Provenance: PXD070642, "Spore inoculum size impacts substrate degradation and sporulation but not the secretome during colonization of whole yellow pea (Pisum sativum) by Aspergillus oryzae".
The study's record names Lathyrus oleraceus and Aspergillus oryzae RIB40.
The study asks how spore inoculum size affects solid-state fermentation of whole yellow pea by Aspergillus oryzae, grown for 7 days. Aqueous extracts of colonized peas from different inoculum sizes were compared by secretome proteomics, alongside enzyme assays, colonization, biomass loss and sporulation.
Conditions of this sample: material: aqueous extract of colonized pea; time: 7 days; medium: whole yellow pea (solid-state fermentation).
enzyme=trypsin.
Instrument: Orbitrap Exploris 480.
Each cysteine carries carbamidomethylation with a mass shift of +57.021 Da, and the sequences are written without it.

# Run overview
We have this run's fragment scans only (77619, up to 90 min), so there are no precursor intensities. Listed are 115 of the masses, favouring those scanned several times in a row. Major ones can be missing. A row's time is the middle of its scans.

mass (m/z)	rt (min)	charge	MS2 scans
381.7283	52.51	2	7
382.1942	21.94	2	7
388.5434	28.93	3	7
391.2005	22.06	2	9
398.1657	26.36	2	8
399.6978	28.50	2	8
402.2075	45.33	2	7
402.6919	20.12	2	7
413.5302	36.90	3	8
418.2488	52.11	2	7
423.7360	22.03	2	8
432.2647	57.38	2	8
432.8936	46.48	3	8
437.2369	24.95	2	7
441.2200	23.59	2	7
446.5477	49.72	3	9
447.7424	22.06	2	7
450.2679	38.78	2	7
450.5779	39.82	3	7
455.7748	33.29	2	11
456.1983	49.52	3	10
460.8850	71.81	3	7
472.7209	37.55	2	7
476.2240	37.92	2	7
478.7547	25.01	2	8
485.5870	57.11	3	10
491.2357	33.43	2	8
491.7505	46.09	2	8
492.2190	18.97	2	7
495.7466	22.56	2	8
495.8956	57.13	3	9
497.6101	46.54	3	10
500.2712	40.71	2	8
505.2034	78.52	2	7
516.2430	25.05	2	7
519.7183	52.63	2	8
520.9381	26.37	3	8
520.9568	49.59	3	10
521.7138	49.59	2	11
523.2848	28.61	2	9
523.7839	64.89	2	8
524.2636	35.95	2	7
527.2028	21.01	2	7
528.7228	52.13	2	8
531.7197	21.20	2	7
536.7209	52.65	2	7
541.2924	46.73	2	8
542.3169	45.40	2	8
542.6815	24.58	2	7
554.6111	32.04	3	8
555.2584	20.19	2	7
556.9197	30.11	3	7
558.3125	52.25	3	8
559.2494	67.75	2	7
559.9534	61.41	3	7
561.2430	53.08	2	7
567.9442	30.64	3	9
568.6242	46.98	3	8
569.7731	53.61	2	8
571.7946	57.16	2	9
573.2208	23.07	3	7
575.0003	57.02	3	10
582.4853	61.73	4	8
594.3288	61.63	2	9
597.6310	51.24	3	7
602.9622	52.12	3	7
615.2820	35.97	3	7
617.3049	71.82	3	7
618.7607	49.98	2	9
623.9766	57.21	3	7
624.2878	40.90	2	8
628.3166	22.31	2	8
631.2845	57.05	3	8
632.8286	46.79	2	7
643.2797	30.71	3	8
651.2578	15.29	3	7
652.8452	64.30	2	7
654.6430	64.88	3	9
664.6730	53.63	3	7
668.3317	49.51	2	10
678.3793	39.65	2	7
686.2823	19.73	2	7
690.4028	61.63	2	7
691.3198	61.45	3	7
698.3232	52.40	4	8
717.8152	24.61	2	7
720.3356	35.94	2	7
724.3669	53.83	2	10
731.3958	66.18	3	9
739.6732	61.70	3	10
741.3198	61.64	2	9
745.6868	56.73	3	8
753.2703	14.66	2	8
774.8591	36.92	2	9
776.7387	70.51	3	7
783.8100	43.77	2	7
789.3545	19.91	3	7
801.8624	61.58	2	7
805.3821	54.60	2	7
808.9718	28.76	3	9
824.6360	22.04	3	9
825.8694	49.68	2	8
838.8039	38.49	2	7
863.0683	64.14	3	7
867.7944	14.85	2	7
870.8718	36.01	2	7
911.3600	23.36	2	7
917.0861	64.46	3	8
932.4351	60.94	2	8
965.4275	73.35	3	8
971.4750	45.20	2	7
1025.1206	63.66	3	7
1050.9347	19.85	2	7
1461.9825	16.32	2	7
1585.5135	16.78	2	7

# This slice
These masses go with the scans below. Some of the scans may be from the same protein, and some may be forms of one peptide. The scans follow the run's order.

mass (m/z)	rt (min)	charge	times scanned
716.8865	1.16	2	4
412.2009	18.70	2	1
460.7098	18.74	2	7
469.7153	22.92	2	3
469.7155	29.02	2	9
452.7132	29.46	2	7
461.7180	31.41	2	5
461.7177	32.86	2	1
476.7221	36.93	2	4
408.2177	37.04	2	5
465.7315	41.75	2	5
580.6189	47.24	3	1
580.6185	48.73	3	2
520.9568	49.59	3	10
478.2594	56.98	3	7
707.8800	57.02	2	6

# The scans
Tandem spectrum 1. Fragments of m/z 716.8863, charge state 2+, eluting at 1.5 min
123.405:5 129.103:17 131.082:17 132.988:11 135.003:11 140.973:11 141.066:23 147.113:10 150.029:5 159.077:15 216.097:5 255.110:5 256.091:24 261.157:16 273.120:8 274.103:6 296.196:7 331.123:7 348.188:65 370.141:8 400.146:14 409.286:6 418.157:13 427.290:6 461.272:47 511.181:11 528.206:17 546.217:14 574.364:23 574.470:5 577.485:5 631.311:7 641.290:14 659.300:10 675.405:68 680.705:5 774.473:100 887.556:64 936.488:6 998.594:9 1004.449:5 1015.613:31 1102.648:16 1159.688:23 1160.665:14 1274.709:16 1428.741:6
Hits: {"GTDGSQIVTILSNK": "99%"}
Protein: Alpha-amylase A type-3 (amy3, P0C1B4) (or a close relative)
Fragment assignments:
mz,ion
129.103,y1-H2O
131.082,a2
141.066,b2-H2O
147.113,y1
159.077,b2
216.097,internal-SQ
255.110,internal-GSQ-H2O
256.091,b3-H2O
261.157,y2
273.120,internal-GSQ
274.103,b3
331.123,b4
348.188,y3
400.146,b5-H2O
418.157,b5
427.290,internal-IVTI
461.272,y4
528.206,b6-H2O
546.217,b6
574.364,y5
641.290,b7-H2O
659.300,b7
675.405,y6
774.473,y7
887.556,y8
998.594,y9-NH3
1015.613,y9
1102.648,y10
1274.709,y12

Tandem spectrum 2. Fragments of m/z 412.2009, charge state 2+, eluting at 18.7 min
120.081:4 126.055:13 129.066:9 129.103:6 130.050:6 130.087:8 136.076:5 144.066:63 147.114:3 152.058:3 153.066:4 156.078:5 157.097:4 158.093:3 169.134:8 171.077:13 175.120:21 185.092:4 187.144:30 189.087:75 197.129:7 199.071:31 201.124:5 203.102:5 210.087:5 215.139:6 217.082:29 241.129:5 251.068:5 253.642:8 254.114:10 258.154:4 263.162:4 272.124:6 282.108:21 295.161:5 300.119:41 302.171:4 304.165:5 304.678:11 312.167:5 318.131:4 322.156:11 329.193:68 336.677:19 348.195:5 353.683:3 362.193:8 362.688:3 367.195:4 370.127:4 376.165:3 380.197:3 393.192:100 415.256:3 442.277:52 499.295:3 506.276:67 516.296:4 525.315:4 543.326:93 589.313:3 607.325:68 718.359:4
Hits: {"DTTIAM(+15.99)R": "99%"}
Protein: Alpha-amylase A type-3 (amy3, P0C1B4) (or a close relative)
Fragment assignments:
mz,ion
158.093,y1-NH3
175.120,y1
185.092,internal-TT-H2O
187.144,internal-TI-CO
189.087,a2
197.129,internal-TI-H2O
199.071,b2-H2O
203.102,internal-TT
215.139,internal-TI
217.082,b2
253.642,y4²⁺
258.154,y2-CH4SO
295.161,y5-H2O²⁺
300.119,b3-H2O
304.165,y5²⁺
318.131,b3
322.156,y2
329.193,y3-CH4SO
376.165,y3-NH3
393.192,y3
442.277,y4-CH4SO
506.276,y4
543.326,y5-CH4SO
589.313,y5-H2O
607.325,y5

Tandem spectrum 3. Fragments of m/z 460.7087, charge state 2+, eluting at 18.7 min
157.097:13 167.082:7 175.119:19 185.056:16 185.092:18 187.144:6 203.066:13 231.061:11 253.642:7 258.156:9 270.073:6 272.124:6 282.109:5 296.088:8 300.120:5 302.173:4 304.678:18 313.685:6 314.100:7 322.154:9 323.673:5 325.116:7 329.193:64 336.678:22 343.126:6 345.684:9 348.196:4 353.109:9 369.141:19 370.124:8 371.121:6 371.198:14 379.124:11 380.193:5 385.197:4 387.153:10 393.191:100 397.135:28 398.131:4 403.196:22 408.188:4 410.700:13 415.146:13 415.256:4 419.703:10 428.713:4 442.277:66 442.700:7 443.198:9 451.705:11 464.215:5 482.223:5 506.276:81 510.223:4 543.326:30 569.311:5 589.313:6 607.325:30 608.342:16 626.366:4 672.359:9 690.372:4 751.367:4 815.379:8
Relative to scan 2, the neutral mass is about 97.02 Da heavier. Shared peaks include scan 2's y1, y2, y3, y4, y4²⁺ and y5. Moved by the same mass: that scan's b2 to 314.100 (b3 here), b3 to 415.146 (b4 here).
Hits: {"DDT(-18.01)TIAM(+15.99)R": "85%"}
Protein: Alpha-amylase A type-3 (amy3, P0C1B4) (or a close relative)
Fragment assignments:
mz,ion
157.097,internal-T(-18.01)T-CO
167.082,internal-T(-18.01)T-H2O
175.119,y1
185.092,internal-T(-18.01)T
203.066,a2
231.061,b2
253.642,y4²⁺
258.156,y2-CH4SO
282.109,internal-DT(-18.01)T-H2O
296.088,b3-H2O
300.120,internal-DT(-18.01)T
313.685,y6-CH4SO²⁺
314.100,b3
322.154,y2
329.193,y3-CH4SO
336.678,y6-H2O²⁺
345.684,y6²⁺
371.198,y7-CH4SO²⁺
387.153,a4
393.191,y3
397.135,b4-H2O
403.196,y7²⁺
415.146,b4
428.713,prec-CH4SO²⁺
442.277,y4-CH4SO
451.705,prec-H2O²⁺
506.276,y4
510.223,b5-H2O
543.326,y5-CH4SO
589.313,y5-H2O
607.325,y5
626.366,y6-CH4SO

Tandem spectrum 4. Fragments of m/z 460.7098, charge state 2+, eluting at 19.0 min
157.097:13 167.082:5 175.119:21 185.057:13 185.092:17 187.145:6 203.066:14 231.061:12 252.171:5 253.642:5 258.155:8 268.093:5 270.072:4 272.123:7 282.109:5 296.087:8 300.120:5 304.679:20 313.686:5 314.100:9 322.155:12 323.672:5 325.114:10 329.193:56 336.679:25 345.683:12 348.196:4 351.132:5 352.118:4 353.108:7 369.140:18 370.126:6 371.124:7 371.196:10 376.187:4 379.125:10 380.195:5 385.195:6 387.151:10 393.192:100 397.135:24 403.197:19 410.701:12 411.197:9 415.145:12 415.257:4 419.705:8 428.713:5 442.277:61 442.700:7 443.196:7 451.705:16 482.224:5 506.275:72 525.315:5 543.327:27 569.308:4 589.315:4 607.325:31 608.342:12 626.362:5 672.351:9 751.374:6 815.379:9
Same precursor as scan 3 and at about the same time. The peaks in common include scan 3's y1, y2, y3, y4, y4²⁺, y5, y6²⁺ and y7²⁺.
Hits: {"DDT(-18.01)TIAM(+15.99)R": "85%"}
Protein: Alpha-amylase A type-3 (amy3, P0C1B4) (or a close relative)
Fragment assignments:
mz,ion
157.097,internal-T(-18.01)T-CO
167.082,internal-T(-18.01)T-H2O
175.119,y1
185.092,internal-T(-18.01)T
203.066,a2
231.061,b2
253.642,y4²⁺
258.155,y2-CH4SO
282.109,internal-DT(-18.01)T-H2O
296.087,b3-H2O
300.120,internal-DT(-18.01)T
313.686,y6-CH4SO²⁺
314.100,b3
322.155,y2
329.193,y3-CH4SO
336.679,y6-H2O²⁺
345.683,y6²⁺
371.196,y7-CH4SO²⁺
387.151,a4
393.192,y3
397.135,b4-H2O
403.197,y7²⁺
415.145,b4
428.713,prec-CH4SO²⁺
442.277,y4-CH4SO
451.705,prec-H2O²⁺
506.275,y4
543.327,y5-CH4SO
589.315,y5-H2O
607.325,y5
626.362,y6-CH4SO
672.351,y6-H2O

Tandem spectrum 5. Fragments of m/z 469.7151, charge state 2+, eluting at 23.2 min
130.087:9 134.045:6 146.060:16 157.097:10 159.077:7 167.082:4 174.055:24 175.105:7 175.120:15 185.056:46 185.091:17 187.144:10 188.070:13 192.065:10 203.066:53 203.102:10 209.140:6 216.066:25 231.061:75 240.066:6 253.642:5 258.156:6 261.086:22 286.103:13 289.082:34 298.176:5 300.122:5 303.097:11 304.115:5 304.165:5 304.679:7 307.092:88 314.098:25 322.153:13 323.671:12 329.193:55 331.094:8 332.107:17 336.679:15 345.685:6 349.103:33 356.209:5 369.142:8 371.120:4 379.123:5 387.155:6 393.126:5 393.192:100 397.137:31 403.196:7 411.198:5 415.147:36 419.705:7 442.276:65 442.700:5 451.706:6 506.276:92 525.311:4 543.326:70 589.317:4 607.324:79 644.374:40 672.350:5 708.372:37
Compared with scan 4, this peptide measures about 18.01 Da heavier. Shared peaks include scan 4's b2, y1, y2, y3, y4, y4²⁺ and y5. Moved by the same mass: scan 4's b3 to 332.107.
Hits: {"DDTTIAM(+15.99)R": "99%"}
Protein: Alpha-amylase A type-3 (amy3, P0C1B4) (or a close relative)
Fragment assignments:
mz,ion
175.120,y1
185.091,internal-TT-H2O
203.066,a2
203.102,internal-TT
231.061,b2
253.642,y4²⁺
258.156,y2-CH4SO
304.115,a3
304.165,y5²⁺
314.098,b3-H2O
322.153,y2
329.193,y3-CH4SO
332.107,b3
345.685,y6-H2O²⁺
393.192,y3
403.196,y7-H2O²⁺
415.147,b4-H2O
442.276,y4-CH4SO
506.276,y4
543.326,y5-CH4SO
589.317,y5-H2O
607.324,y5
644.374,y6-CH4SO
708.372,y6

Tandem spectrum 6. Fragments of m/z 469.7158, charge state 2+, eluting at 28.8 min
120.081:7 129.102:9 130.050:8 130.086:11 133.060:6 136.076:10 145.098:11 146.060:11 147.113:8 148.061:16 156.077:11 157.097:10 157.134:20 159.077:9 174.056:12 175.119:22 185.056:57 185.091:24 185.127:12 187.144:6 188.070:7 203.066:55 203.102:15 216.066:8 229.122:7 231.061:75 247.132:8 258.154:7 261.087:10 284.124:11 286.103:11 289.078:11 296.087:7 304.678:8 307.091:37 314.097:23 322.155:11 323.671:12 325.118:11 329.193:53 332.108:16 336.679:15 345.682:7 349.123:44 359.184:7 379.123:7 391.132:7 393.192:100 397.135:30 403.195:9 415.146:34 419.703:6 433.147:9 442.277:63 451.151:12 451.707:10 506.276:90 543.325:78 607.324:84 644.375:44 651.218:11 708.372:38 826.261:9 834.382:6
The same precursor as scan 5, but 6 min later. Shared peaks include that scan's b2, b3, y1, y2, y3, y4, y5 and y6.
Hits: {"DDTTIAM(+15.99)R": "99%"}
Protein: Alpha-amylase A type-3 (amy3, P0C1B4) (or a close relative)
Fragment assignments:
mz,ion
157.134,internal-IA-CO
175.119,y1
185.091,internal-TT-H2O
185.127,internal-IA
203.066,a2
203.102,internal-TT
231.061,b2
258.154,y2-CH4SO
314.097,b3-H2O
322.155,y2
329.193,y3-CH4SO
332.108,b3
345.682,y6-H2O²⁺
393.192,y3
403.195,y7-H2O²⁺
415.146,b4-H2O
442.277,y4-CH4SO
506.276,y4
543.325,y5-CH4SO
607.324,y5
644.375,y6-CH4SO
708.372,y6

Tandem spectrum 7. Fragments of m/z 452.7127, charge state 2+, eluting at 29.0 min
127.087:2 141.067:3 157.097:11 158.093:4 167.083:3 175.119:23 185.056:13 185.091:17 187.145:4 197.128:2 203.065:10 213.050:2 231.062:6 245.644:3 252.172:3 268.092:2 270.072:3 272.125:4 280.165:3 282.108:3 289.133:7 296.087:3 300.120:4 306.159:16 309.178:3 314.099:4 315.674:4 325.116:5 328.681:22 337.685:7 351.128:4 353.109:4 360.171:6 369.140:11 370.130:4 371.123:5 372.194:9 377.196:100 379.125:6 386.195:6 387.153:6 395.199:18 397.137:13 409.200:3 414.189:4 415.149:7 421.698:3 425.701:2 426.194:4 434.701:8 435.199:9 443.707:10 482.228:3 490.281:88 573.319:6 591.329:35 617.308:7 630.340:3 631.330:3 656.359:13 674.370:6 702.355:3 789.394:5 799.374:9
Compared with scan 3, this peptide measures about 15.99 Da lighter. Recurring here: that scan's b2, b3, b4 and y1. Shifted by that mass, divided by the ion's charge: scan 3's y2 to 306.159, y3 to 377.196, y4 to 490.281, y4²⁺ to 245.644, y5 to 591.329.
Hits: {"DDT(-18.01)TIAMR": "85%"}
Protein: Alpha-amylase A type-3 (amy3, P0C1B4) (or a close relative)
Fragment assignments:
mz,ion
157.097,internal-T(-18.01)T-CO
158.093,y1-NH3
167.083,internal-T(-18.01)T-H2O
175.119,y1
185.091,internal-T(-18.01)T
203.065,a2
213.050,b2-H2O
231.062,b2
245.644,y4²⁺
282.108,internal-DT(-18.01)T-H2O
289.133,y2-NH3
296.087,b3-H2O
300.120,internal-DT(-18.01)T
306.159,y2
314.099,b3
328.681,y6-H2O²⁺
337.685,y6²⁺
360.171,y3-NH3
377.196,y3
386.195,y7-H2O²⁺
387.153,a4
395.199,y7²⁺
397.137,b4-H2O
415.149,b4
443.707,prec-H2O²⁺
490.281,y4
573.319,y5-H2O
591.329,y5
656.359,y6-H2O
674.370,y6
789.394,y7

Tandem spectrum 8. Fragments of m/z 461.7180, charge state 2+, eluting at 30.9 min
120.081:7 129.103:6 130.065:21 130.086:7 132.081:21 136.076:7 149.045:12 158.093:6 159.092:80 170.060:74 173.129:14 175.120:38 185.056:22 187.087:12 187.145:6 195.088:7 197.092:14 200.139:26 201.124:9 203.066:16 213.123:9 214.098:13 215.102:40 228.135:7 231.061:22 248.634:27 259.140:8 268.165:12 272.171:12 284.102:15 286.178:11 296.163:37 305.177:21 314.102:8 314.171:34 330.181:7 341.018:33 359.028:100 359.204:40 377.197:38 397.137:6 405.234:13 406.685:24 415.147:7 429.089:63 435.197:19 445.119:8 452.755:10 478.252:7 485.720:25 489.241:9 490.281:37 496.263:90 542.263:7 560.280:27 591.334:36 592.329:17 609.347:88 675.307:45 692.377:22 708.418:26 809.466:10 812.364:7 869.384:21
Against scan 5, the neutral mass is about 15.99 Da lighter. Shared peaks include scan 5's b2 and y1. Shifted by that mass: that scan's y3 to 377.197, y4 to 490.281, y5 to 591.334, y6 to 692.377.
Hits: {"DDTTIAMR": "99%"}
Protein: Alpha-amylase A type-3 (amy3, P0C1B4) (or a close relative)
Fragment assignments:
mz,ion
158.093,y1-NH3
175.120,y1
203.066,a2
231.061,b2
314.102,b3-H2O
377.197,y3
415.147,b4-H2O
490.281,y4
591.334,y5
692.377,y6

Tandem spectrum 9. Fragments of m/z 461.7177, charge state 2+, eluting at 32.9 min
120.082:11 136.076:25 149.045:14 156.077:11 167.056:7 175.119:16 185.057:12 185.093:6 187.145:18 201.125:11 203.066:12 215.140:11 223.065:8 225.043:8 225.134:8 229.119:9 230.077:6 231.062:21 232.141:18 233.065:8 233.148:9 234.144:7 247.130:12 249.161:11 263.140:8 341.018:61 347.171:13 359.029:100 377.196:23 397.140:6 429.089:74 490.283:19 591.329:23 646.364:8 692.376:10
The same precursor as scan 8, but 2 min later. Recurring here: that scan's b2, y1, y3, y4, y5 and y6.
Hits: {"DDTTIAMR": "99%"}
Protein: Alpha-amylase A type-3 (amy3, P0C1B4) (or a close relative)
Fragment assignments:
mz,ion
175.119,y1
203.066,a2
231.062,b2
377.196,y3
490.283,y4
591.329,y5
692.376,y6

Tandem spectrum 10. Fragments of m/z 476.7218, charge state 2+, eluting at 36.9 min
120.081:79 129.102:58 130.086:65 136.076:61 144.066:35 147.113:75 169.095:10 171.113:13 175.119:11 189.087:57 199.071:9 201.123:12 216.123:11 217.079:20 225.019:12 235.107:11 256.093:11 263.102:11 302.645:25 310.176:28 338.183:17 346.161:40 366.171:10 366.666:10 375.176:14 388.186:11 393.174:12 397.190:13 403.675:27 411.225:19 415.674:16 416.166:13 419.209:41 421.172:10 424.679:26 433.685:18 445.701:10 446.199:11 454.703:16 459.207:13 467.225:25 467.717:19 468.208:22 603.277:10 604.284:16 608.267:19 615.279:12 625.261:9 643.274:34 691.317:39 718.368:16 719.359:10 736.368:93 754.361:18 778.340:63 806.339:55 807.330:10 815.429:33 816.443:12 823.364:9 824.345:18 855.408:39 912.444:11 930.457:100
Hits: no reliable match

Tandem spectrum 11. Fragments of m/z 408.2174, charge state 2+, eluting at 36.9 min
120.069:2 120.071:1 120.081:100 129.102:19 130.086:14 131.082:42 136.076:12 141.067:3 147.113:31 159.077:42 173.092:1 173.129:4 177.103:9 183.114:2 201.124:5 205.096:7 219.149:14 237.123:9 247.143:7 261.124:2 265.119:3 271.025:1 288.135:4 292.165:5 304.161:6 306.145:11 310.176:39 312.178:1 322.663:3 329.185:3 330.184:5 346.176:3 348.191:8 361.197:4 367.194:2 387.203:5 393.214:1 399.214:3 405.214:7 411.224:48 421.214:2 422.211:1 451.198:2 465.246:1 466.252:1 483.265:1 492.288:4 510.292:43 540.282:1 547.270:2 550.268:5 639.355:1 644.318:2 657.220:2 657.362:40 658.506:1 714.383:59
Hits: {"TGFVTYK": "99%"}
Protein: Alpha-amylase A type-3 (amy3, P0C1B4) (or a close relative)
Fragment assignments:
mz,ion
120.081,Imm-F
129.102,y1-H2O
130.086,y1-NH3
131.082,a2
136.076,Imm-Y
141.067,b2-H2O
147.113,y1
159.077,b2
173.129,internal-VT-CO
177.103,internal-GF-CO
183.114,internal-VT-H2O
201.124,internal-VT
205.096,internal-GF
219.149,internal-FV-CO
237.123,internal-TY-CO
247.143,internal-FV
265.119,internal-TY
288.135,b3-H2O
292.165,y2-H2O
306.145,b3
310.176,y2
329.185,y5²⁺
330.184,internal-FVT-H2O
348.191,internal-FVT
387.203,b4-H2O
393.214,y3-H2O
399.214,prec-H2O²⁺
405.214,b4
411.224,y3
510.292,y4
639.355,y5-H2O
657.362,y5
714.383,y6

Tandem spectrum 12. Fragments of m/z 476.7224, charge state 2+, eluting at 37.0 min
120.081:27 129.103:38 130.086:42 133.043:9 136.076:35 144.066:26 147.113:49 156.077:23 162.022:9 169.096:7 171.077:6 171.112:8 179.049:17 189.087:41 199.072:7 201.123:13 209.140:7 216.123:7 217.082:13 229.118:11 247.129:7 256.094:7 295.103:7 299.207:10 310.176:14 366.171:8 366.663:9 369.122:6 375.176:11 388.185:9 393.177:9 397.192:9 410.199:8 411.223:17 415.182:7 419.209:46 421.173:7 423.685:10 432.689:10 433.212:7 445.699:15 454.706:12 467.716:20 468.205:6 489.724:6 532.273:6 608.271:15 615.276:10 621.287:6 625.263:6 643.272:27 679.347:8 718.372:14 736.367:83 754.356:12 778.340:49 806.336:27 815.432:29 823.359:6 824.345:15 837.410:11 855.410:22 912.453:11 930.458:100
Hits: no confident match

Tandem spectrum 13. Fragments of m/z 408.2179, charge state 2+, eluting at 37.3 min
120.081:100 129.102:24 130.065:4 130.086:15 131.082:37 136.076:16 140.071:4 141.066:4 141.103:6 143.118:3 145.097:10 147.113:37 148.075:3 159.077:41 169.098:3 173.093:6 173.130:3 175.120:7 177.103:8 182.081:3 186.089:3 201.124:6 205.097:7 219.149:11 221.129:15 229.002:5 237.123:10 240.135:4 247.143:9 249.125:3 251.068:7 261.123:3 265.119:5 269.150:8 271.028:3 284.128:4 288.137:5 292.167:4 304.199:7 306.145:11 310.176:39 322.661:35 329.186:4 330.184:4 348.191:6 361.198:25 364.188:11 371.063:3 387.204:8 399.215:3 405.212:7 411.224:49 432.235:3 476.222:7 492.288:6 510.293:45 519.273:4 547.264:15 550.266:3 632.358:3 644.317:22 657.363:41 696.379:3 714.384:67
Same precursor as scan 11 and at about the same time. Recurring here: scan 11's b4, y1, y2, y3, y4, y5, y5²⁺ and y6.
Hits: {"TGFVTYK": "99%"}
Protein: Alpha-amylase A type-3 (amy3, P0C1B4) (or a close relative)
Fragment assignments:
mz,ion
120.081,Imm-F
129.102,y1-H2O
130.086,y1-NH3
131.082,a2
136.076,Imm-Y
141.066,b2-H2O
147.113,y1
159.077,b2
173.130,internal-VT-CO
177.103,internal-GF-CO
201.124,internal-VT
205.097,internal-GF
219.149,internal-FV-CO
237.123,internal-TY-CO
247.143,internal-FV
265.119,internal-TY
288.137,b3-H2O
292.167,y2-H2O
306.145,b3
310.176,y2
329.186,y5²⁺
330.184,internal-FVT-H2O
348.191,internal-FVT
364.188,internal-VTY
387.204,b4-H2O
399.215,prec-H2O²⁺
405.212,b4
411.224,y3
492.288,y4-H2O
510.293,y4
657.363,y5
696.379,y6-H2O
714.384,y6

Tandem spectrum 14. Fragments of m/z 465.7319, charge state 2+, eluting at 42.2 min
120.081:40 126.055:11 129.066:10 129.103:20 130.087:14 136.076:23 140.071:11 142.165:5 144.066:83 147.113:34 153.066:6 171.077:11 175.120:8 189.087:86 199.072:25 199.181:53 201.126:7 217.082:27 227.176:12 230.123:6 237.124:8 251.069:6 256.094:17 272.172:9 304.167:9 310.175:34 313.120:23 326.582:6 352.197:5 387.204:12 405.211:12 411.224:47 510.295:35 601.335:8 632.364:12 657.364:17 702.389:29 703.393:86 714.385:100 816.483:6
Against scan 13, this peptide measures about 115.03 Da heavier. The peaks in common include scan 13's y1, y2, y3, y4, y5 and y6.
Hits: {"DTGFVTYK": "99%"}
Protein: Alpha-amylase A type-3 (amy3, P0C1B4) (or a close relative)
Fragment assignments:
mz,ion
120.081,Imm-F
129.103,y1-H2O
130.087,y1-NH3
136.076,Imm-Y
147.113,y1
189.087,a2
199.072,b2-H2O
201.126,internal-VT
217.082,b2
256.094,b3-H2O
304.167,internal-GFV
310.175,y2
405.211,internal-TGFV
411.224,y3
510.295,y4
657.364,y5
714.385,y6

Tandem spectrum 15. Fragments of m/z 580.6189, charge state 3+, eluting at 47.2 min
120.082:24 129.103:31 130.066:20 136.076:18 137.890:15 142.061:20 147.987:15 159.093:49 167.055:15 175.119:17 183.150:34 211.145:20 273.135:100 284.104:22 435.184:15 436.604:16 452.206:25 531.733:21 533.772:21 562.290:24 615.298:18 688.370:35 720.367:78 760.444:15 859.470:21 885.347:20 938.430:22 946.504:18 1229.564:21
Hits: {"NWPIYKDDTTIAM(+15.99)R": "90%"}
Protein: Alpha-amylase A type-3 (amy3, P0C1B4) (or a close relative)
Fragment assignments:
mz,ion
136.076,Imm-Y
159.093,Imm-W
175.119,y1
183.150,internal-PI-CO
211.145,internal-PI
273.135,a2
284.104,b2-NH3
533.772,y9²⁺
615.298,y10²⁺
688.370,y12-CH4SO²⁺
720.367,y12²⁺
938.430,y8

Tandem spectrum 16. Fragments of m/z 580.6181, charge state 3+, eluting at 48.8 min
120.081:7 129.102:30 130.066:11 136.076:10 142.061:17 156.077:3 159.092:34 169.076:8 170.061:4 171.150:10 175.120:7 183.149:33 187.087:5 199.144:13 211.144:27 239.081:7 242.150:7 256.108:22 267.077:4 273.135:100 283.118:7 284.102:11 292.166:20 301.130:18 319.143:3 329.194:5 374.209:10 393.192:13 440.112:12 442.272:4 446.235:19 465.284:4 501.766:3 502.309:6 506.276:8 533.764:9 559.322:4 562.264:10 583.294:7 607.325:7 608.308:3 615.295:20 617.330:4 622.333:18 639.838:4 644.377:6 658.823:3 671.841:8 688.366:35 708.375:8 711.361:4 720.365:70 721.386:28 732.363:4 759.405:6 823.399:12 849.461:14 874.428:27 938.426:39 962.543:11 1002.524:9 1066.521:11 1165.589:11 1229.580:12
The same precursor as scan 15, but 2 min later. The peaks in common include that scan's y1, y8, y9²⁺, y10²⁺ and y12²⁺.
Hits: {"NWPIYKDDTTIAM(+15.99)R": "99%"}
Protein: Alpha-amylase A type-3 (amy3, P0C1B4) (or a close relative)
Fragment assignments:
mz,ion
136.076,Imm-Y
159.092,Imm-W
175.120,y1
183.149,internal-PI-CO
211.144,internal-PI
273.135,a2
283.118,b2-H2O
284.102,b2-NH3
292.166,internal-YK
301.130,b2
329.194,y3-CH4SO
374.209,internal-PIY
393.192,y3
501.766,y9-CH4SO²⁺
506.276,y4
533.764,y9²⁺
583.294,y10-CH4SO²⁺
607.325,y5
615.295,y10²⁺
617.330,internal-PIYKD
639.838,y11-CH4SO²⁺
644.377,y6-CH4SO
671.841,y11²⁺
688.366,y12-CH4SO²⁺
708.375,y6
711.361,y12-H2O²⁺
720.365,y12²⁺
759.405,y7-CH4SO
823.399,y7
874.428,y8-CH4SO
938.426,y8
1002.524,y9-CH4SO
1066.521,y9
1165.589,y10-CH4SO
1229.580,y10

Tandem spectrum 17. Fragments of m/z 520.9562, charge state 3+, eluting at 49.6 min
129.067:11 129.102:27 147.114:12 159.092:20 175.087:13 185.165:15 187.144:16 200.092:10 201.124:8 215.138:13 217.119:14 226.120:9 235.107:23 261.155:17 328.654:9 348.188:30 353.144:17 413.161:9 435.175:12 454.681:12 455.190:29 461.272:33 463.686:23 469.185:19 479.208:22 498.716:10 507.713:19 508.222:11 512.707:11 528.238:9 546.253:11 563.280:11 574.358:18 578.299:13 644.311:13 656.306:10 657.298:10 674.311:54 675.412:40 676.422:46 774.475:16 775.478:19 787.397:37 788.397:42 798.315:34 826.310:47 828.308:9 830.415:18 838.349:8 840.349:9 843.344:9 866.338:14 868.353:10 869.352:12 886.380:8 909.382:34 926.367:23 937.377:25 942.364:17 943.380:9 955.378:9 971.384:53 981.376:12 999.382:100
Compared with scan 1, the neutral mass is about 128.09 Da heavier. The peaks in common include that scan's y1, y2, y3, y4, y5, y6 and y7. Shifted by that mass: scan 1's b5 to 546.253 (b6 here), b6 to 674.311 (b7 here), b7 to 787.397 (b8 here).
Hits: {"KGTDGSQIVTILSNK": "99%"}
Protein: Alpha-amylase A type-3 (amy3, P0C1B4) (or a close relative)
Fragment assignments:
mz,ion
129.102,y1-H2O
147.114,y1
261.155,y2
328.654,b7-H2O²⁺
348.188,y3
461.272,y4
528.238,b6-H2O
546.253,b6
574.358,y5
656.306,b7-H2O
674.311,b7
675.412,y6
774.475,y7
787.397,b8

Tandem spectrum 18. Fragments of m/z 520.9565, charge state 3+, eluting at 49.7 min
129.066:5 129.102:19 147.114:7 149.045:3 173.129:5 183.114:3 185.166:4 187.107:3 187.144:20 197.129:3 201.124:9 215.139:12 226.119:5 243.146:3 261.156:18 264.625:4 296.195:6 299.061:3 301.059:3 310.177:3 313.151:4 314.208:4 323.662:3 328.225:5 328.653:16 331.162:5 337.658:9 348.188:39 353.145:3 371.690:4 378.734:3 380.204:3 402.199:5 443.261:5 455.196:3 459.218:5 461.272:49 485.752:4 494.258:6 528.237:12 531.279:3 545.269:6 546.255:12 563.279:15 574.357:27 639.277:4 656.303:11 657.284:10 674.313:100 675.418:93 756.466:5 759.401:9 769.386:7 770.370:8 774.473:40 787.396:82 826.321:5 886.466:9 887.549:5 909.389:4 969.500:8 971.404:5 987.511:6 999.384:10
Same precursor as scan 17 and at about the same time. The peaks in common include scan 17's b7, b8, y1, y2, y3, y4, y5 and y7.
Hits: {"KGTDGSQIVTILSNK": "99%"}
Protein: Alpha-amylase A type-3 (amy3, P0C1B4) (or a close relative)
Fragment assignments:
mz,ion
129.102,y1-H2O
147.114,y1
173.129,internal-VT-CO
183.114,internal-VT-H2O
187.144,internal-TI-CO
197.129,internal-TI-H2O
201.124,internal-VT
215.139,internal-TI
243.146,y2-H2O
261.156,y2
264.625,b6-H2O²⁺
296.195,internal-IVT-H2O
314.208,internal-IVT
328.225,internal-TIL
328.653,b7-H2O²⁺
331.162,y3-NH3
337.658,b7²⁺
348.188,y3
378.734,y7-H2O²⁺
402.199,b4
443.261,y4-H2O
459.218,b5
461.272,y4
485.752,b10-NH3²⁺
494.258,b10²⁺
528.237,b6-H2O
546.255,b6
574.357,y5
656.303,b7-H2O
657.284,b7-NH3
674.313,b7
756.466,y7-H2O
759.401,a8
769.386,b8-H2O
770.370,b8-NH3
774.473,y7
787.396,b8
886.466,b9
887.549,y8
969.500,b10-H2O
987.511,b10

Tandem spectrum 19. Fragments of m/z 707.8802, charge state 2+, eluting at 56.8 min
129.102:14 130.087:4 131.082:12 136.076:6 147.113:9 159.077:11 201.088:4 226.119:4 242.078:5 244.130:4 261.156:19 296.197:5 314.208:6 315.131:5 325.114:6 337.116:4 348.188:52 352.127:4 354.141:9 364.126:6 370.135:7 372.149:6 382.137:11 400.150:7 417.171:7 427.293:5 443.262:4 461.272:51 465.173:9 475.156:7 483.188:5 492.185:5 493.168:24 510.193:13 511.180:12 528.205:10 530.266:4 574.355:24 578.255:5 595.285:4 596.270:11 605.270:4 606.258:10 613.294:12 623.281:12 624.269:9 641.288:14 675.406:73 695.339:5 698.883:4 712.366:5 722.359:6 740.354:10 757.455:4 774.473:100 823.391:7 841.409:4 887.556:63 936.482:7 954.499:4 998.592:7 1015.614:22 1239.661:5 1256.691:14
Hits: {"GTD(-18.01)GSQIVTILSNK": "45%", "GTDGS(-18.01)QIVTILSNK": "45%"}
Protein: Alpha-amylase A type-3 (amy3, P0C1B4) (or a close relative)
Fragment assignments under the best match:
mz,ion
129.102,y1-H2O
130.087,y1-NH3
131.082,a2
147.113,y1
159.077,b2
242.078,internal-D(-18.01)GS
244.130,y2-NH3
261.156,y2
296.197,internal-IVT-H2O
314.208,internal-IVT
348.188,y3
370.135,internal-D(-18.01)GSQ
382.137,b5-H2O
400.150,b5
427.293,internal-IVTI
443.262,y4-H2O
461.272,y4
510.193,b6-H2O
511.180,b6-NH3
528.205,b6
574.355,y5
613.294,a7
623.281,b7-H2O
624.269,b7-NH3
641.288,b7
675.406,y6
698.883,prec-H2O²⁺
712.366,a8
740.354,b8
757.455,y7-NH3
774.473,y7
823.391,b9-H2O
841.409,b9
887.556,y8
936.482,b10-H2O
954.499,b10
998.592,y9-NH3
1015.614,y9
1239.661,y12-NH3
1256.691,y12

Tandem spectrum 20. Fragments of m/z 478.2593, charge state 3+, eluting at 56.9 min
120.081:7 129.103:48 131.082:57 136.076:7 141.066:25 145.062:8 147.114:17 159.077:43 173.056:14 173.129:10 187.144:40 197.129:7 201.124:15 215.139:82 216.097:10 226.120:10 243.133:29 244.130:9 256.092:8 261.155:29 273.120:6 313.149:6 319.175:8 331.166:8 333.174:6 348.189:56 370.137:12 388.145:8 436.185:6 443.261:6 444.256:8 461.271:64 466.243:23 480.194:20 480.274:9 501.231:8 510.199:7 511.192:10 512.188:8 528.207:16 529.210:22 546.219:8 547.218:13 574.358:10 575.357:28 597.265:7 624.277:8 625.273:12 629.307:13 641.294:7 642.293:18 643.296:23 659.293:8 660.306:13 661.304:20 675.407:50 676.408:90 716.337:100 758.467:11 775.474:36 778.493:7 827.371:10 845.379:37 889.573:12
Same neutral mass as scan 1, at another charge, but 55 min later. Recurring here: scan 1's b6, b7, y1, y2, y3, y4, y5 and y6.
Hits: {"GTDGSQIVTILSNK": "99%"}
Protein: Alpha-amylase A type-3 (amy3, P0C1B4) (or a close relative)
Fragment assignments:
mz,ion
129.103,y1-H2O
131.082,y2²⁺
141.066,b2-H2O
147.114,y1
159.077,b2
244.130,y2-NH3
256.092,b3-H2O
261.155,y2
273.120,internal-GSQ
331.166,y3-NH3
348.189,y3
388.145,internal-DGSQ
443.261,y4-H2O
461.271,y4
528.207,b6-H2O
546.219,b6
574.358,y5
641.294,b7-H2O
659.293,b7
675.407,y6

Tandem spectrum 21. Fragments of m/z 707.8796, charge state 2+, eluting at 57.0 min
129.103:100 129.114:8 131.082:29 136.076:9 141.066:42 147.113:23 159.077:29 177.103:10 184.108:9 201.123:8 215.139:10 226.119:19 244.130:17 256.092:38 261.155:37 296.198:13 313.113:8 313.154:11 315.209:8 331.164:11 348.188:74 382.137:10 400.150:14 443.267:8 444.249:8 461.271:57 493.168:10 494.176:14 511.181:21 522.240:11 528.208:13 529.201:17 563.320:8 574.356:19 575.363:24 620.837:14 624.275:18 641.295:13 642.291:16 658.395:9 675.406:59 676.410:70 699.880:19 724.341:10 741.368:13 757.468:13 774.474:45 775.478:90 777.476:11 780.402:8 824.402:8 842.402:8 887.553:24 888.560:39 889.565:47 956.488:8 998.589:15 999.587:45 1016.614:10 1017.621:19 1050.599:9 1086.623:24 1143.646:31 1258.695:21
Hits: {"GTD(-18.01)GSQIVTILSNK": "45%", "GTDGS(-18.01)QIVTILSNK": "35%", "GT(-18.01)DGSQIVTILSNK": "5%"}
Protein: Alpha-amylase A type-3 (amy3, P0C1B4) (or a close relative)
Fragment assignments under the best match:
mz,ion
129.103,y1-H2O
131.082,a2
141.066,b2-H2O
147.113,y1
159.077,b2
201.123,internal-VT
215.139,internal-TI
244.130,y2-NH3
256.092,b3
261.155,y2
313.113,b4
331.164,y3-NH3
348.188,y3
382.137,b5-H2O
400.150,b5
443.267,y4-H2O
444.249,y4-NH3
461.271,y4
511.181,b6-NH3
528.208,b6
574.356,y5
641.295,b7
675.406,y6
774.474,y7
887.553,y8
998.589,y9-NH3

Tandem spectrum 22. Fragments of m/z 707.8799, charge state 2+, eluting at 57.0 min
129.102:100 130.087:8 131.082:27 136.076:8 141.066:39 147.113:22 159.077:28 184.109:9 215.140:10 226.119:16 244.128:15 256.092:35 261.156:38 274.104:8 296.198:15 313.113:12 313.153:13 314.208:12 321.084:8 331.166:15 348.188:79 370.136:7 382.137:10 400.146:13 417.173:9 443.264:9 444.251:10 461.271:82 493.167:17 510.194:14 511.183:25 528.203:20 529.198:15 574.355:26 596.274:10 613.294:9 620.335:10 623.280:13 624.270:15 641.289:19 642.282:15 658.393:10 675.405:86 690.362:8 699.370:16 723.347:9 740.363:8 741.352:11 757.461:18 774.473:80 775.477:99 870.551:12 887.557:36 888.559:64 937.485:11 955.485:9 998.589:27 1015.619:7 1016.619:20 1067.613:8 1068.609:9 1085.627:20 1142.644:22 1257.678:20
Hits: unknown

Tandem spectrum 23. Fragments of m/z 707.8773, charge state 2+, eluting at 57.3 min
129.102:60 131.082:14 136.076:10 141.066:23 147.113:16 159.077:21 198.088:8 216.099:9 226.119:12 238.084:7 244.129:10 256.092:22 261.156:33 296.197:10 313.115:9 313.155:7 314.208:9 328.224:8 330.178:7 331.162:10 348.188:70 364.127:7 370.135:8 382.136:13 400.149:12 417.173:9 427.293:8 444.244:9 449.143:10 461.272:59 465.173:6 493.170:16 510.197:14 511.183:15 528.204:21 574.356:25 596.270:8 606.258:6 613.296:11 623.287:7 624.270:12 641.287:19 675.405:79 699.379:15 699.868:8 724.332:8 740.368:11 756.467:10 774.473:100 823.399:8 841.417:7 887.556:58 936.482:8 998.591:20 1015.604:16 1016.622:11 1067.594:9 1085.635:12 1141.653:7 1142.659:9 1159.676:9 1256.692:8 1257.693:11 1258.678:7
Relative to scan 20, the neutral mass is about 18.02 Da lighter. Shared peaks include scan 20's b2, y1, y2, y3, y4, y5 and y6. Shifted by that mass: that scan's b6 to 528.204, b7 to 641.287.
Hits: {"GTD(-18.01)GSQIVTILSNK": "85%"}
Protein: Alpha-amylase A type-3 (amy3, P0C1B4) (or a close relative)
Fragment assignments:
mz,ion
129.102,y1-H2O
131.082,a2
141.066,b2-H2O
147.113,y1
159.077,b2
198.088,internal-SQ-H2O
216.099,internal-SQ
238.084,b3-H2O
244.129,y2-NH3
256.092,b3
261.156,y2
296.197,internal-IVT-H2O
313.115,b4
314.208,internal-IVT
328.224,internal-TIL
330.178,y3-H2O
331.162,y3-NH3
348.188,y3
370.135,internal-D(-18.01)GSQ
382.136,b5-H2O
400.149,b5
427.293,internal-IVTI
444.244,y4-NH3
461.272,y4
510.197,b6-H2O
511.183,b6-NH3
528.204,b6
574.356,y5
613.296,a7
623.287,b7-H2O
624.270,b7-NH3
641.287,b7
675.405,y6
699.379,prec-NH3²⁺
740.368,b8
756.467,y7-H2O
774.473,y7
823.399,b9-H2O
841.417,b9
887.556,y8
936.482,b10-H2O
998.591,y9-NH3
1015.604,y9
1067.594,b11
1085.635,y10-NH3
1141.653,y11-H2O
1142.659,y11-NH3
1159.676,y11
1256.692,y12
1257.693,y12 iso1

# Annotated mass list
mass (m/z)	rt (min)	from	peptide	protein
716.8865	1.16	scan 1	GTDGSQIVTILSNK	amy3 (or a close relative)
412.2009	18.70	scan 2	DTTIAM(+15.99)R	amy3 (or a close relative)
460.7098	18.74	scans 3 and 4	DDT(-18.01)TIAM(+15.99)R	amy3 (or a close relative)
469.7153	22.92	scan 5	DDTTIAM(+15.99)R	amy3 (or a close relative)
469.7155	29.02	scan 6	DDTTIAM(+15.99)R	amy3 (or a close relative)
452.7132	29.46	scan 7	DDT(-18.01)TIAMR	amy3 (or a close relative)
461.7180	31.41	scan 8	DDTTIAMR	amy3 (or a close relative)
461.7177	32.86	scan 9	DDTTIAMR	amy3 (or a close relative)
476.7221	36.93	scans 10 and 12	no label	-
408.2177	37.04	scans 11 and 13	TGFVTYK	amy3 (or a close relative)
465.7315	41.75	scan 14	DTGFVTYK	amy3 (or a close relative)
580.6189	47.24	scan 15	NWPIYKDDTTIAM(+15.99)R	amy3 (or a close relative)
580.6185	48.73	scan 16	NWPIYKDDTTIAM(+15.99)R	amy3 (or a close relative)
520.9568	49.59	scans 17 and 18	KGTDGSQIVTILSNK	amy3 (or a close relative)
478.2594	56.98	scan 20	GTDGSQIVTILSNK	amy3 (or a close relative)
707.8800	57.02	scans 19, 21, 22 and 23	GTD(-18.01)GSQIVTILSNK	amy3 (or a close relative)

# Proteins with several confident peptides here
- Scans 1, 2, 3, 4, 5, 6, 7, 8, 9, 11, 13, 14, 15, 16, 17, 18, 19, 20, 21 and 23: 7 peptides of Alpha-amylase A type-3 (amy3, P0C1B4). These scans cover residues 397-433 of its 499 residues. Each could also come from a close relative.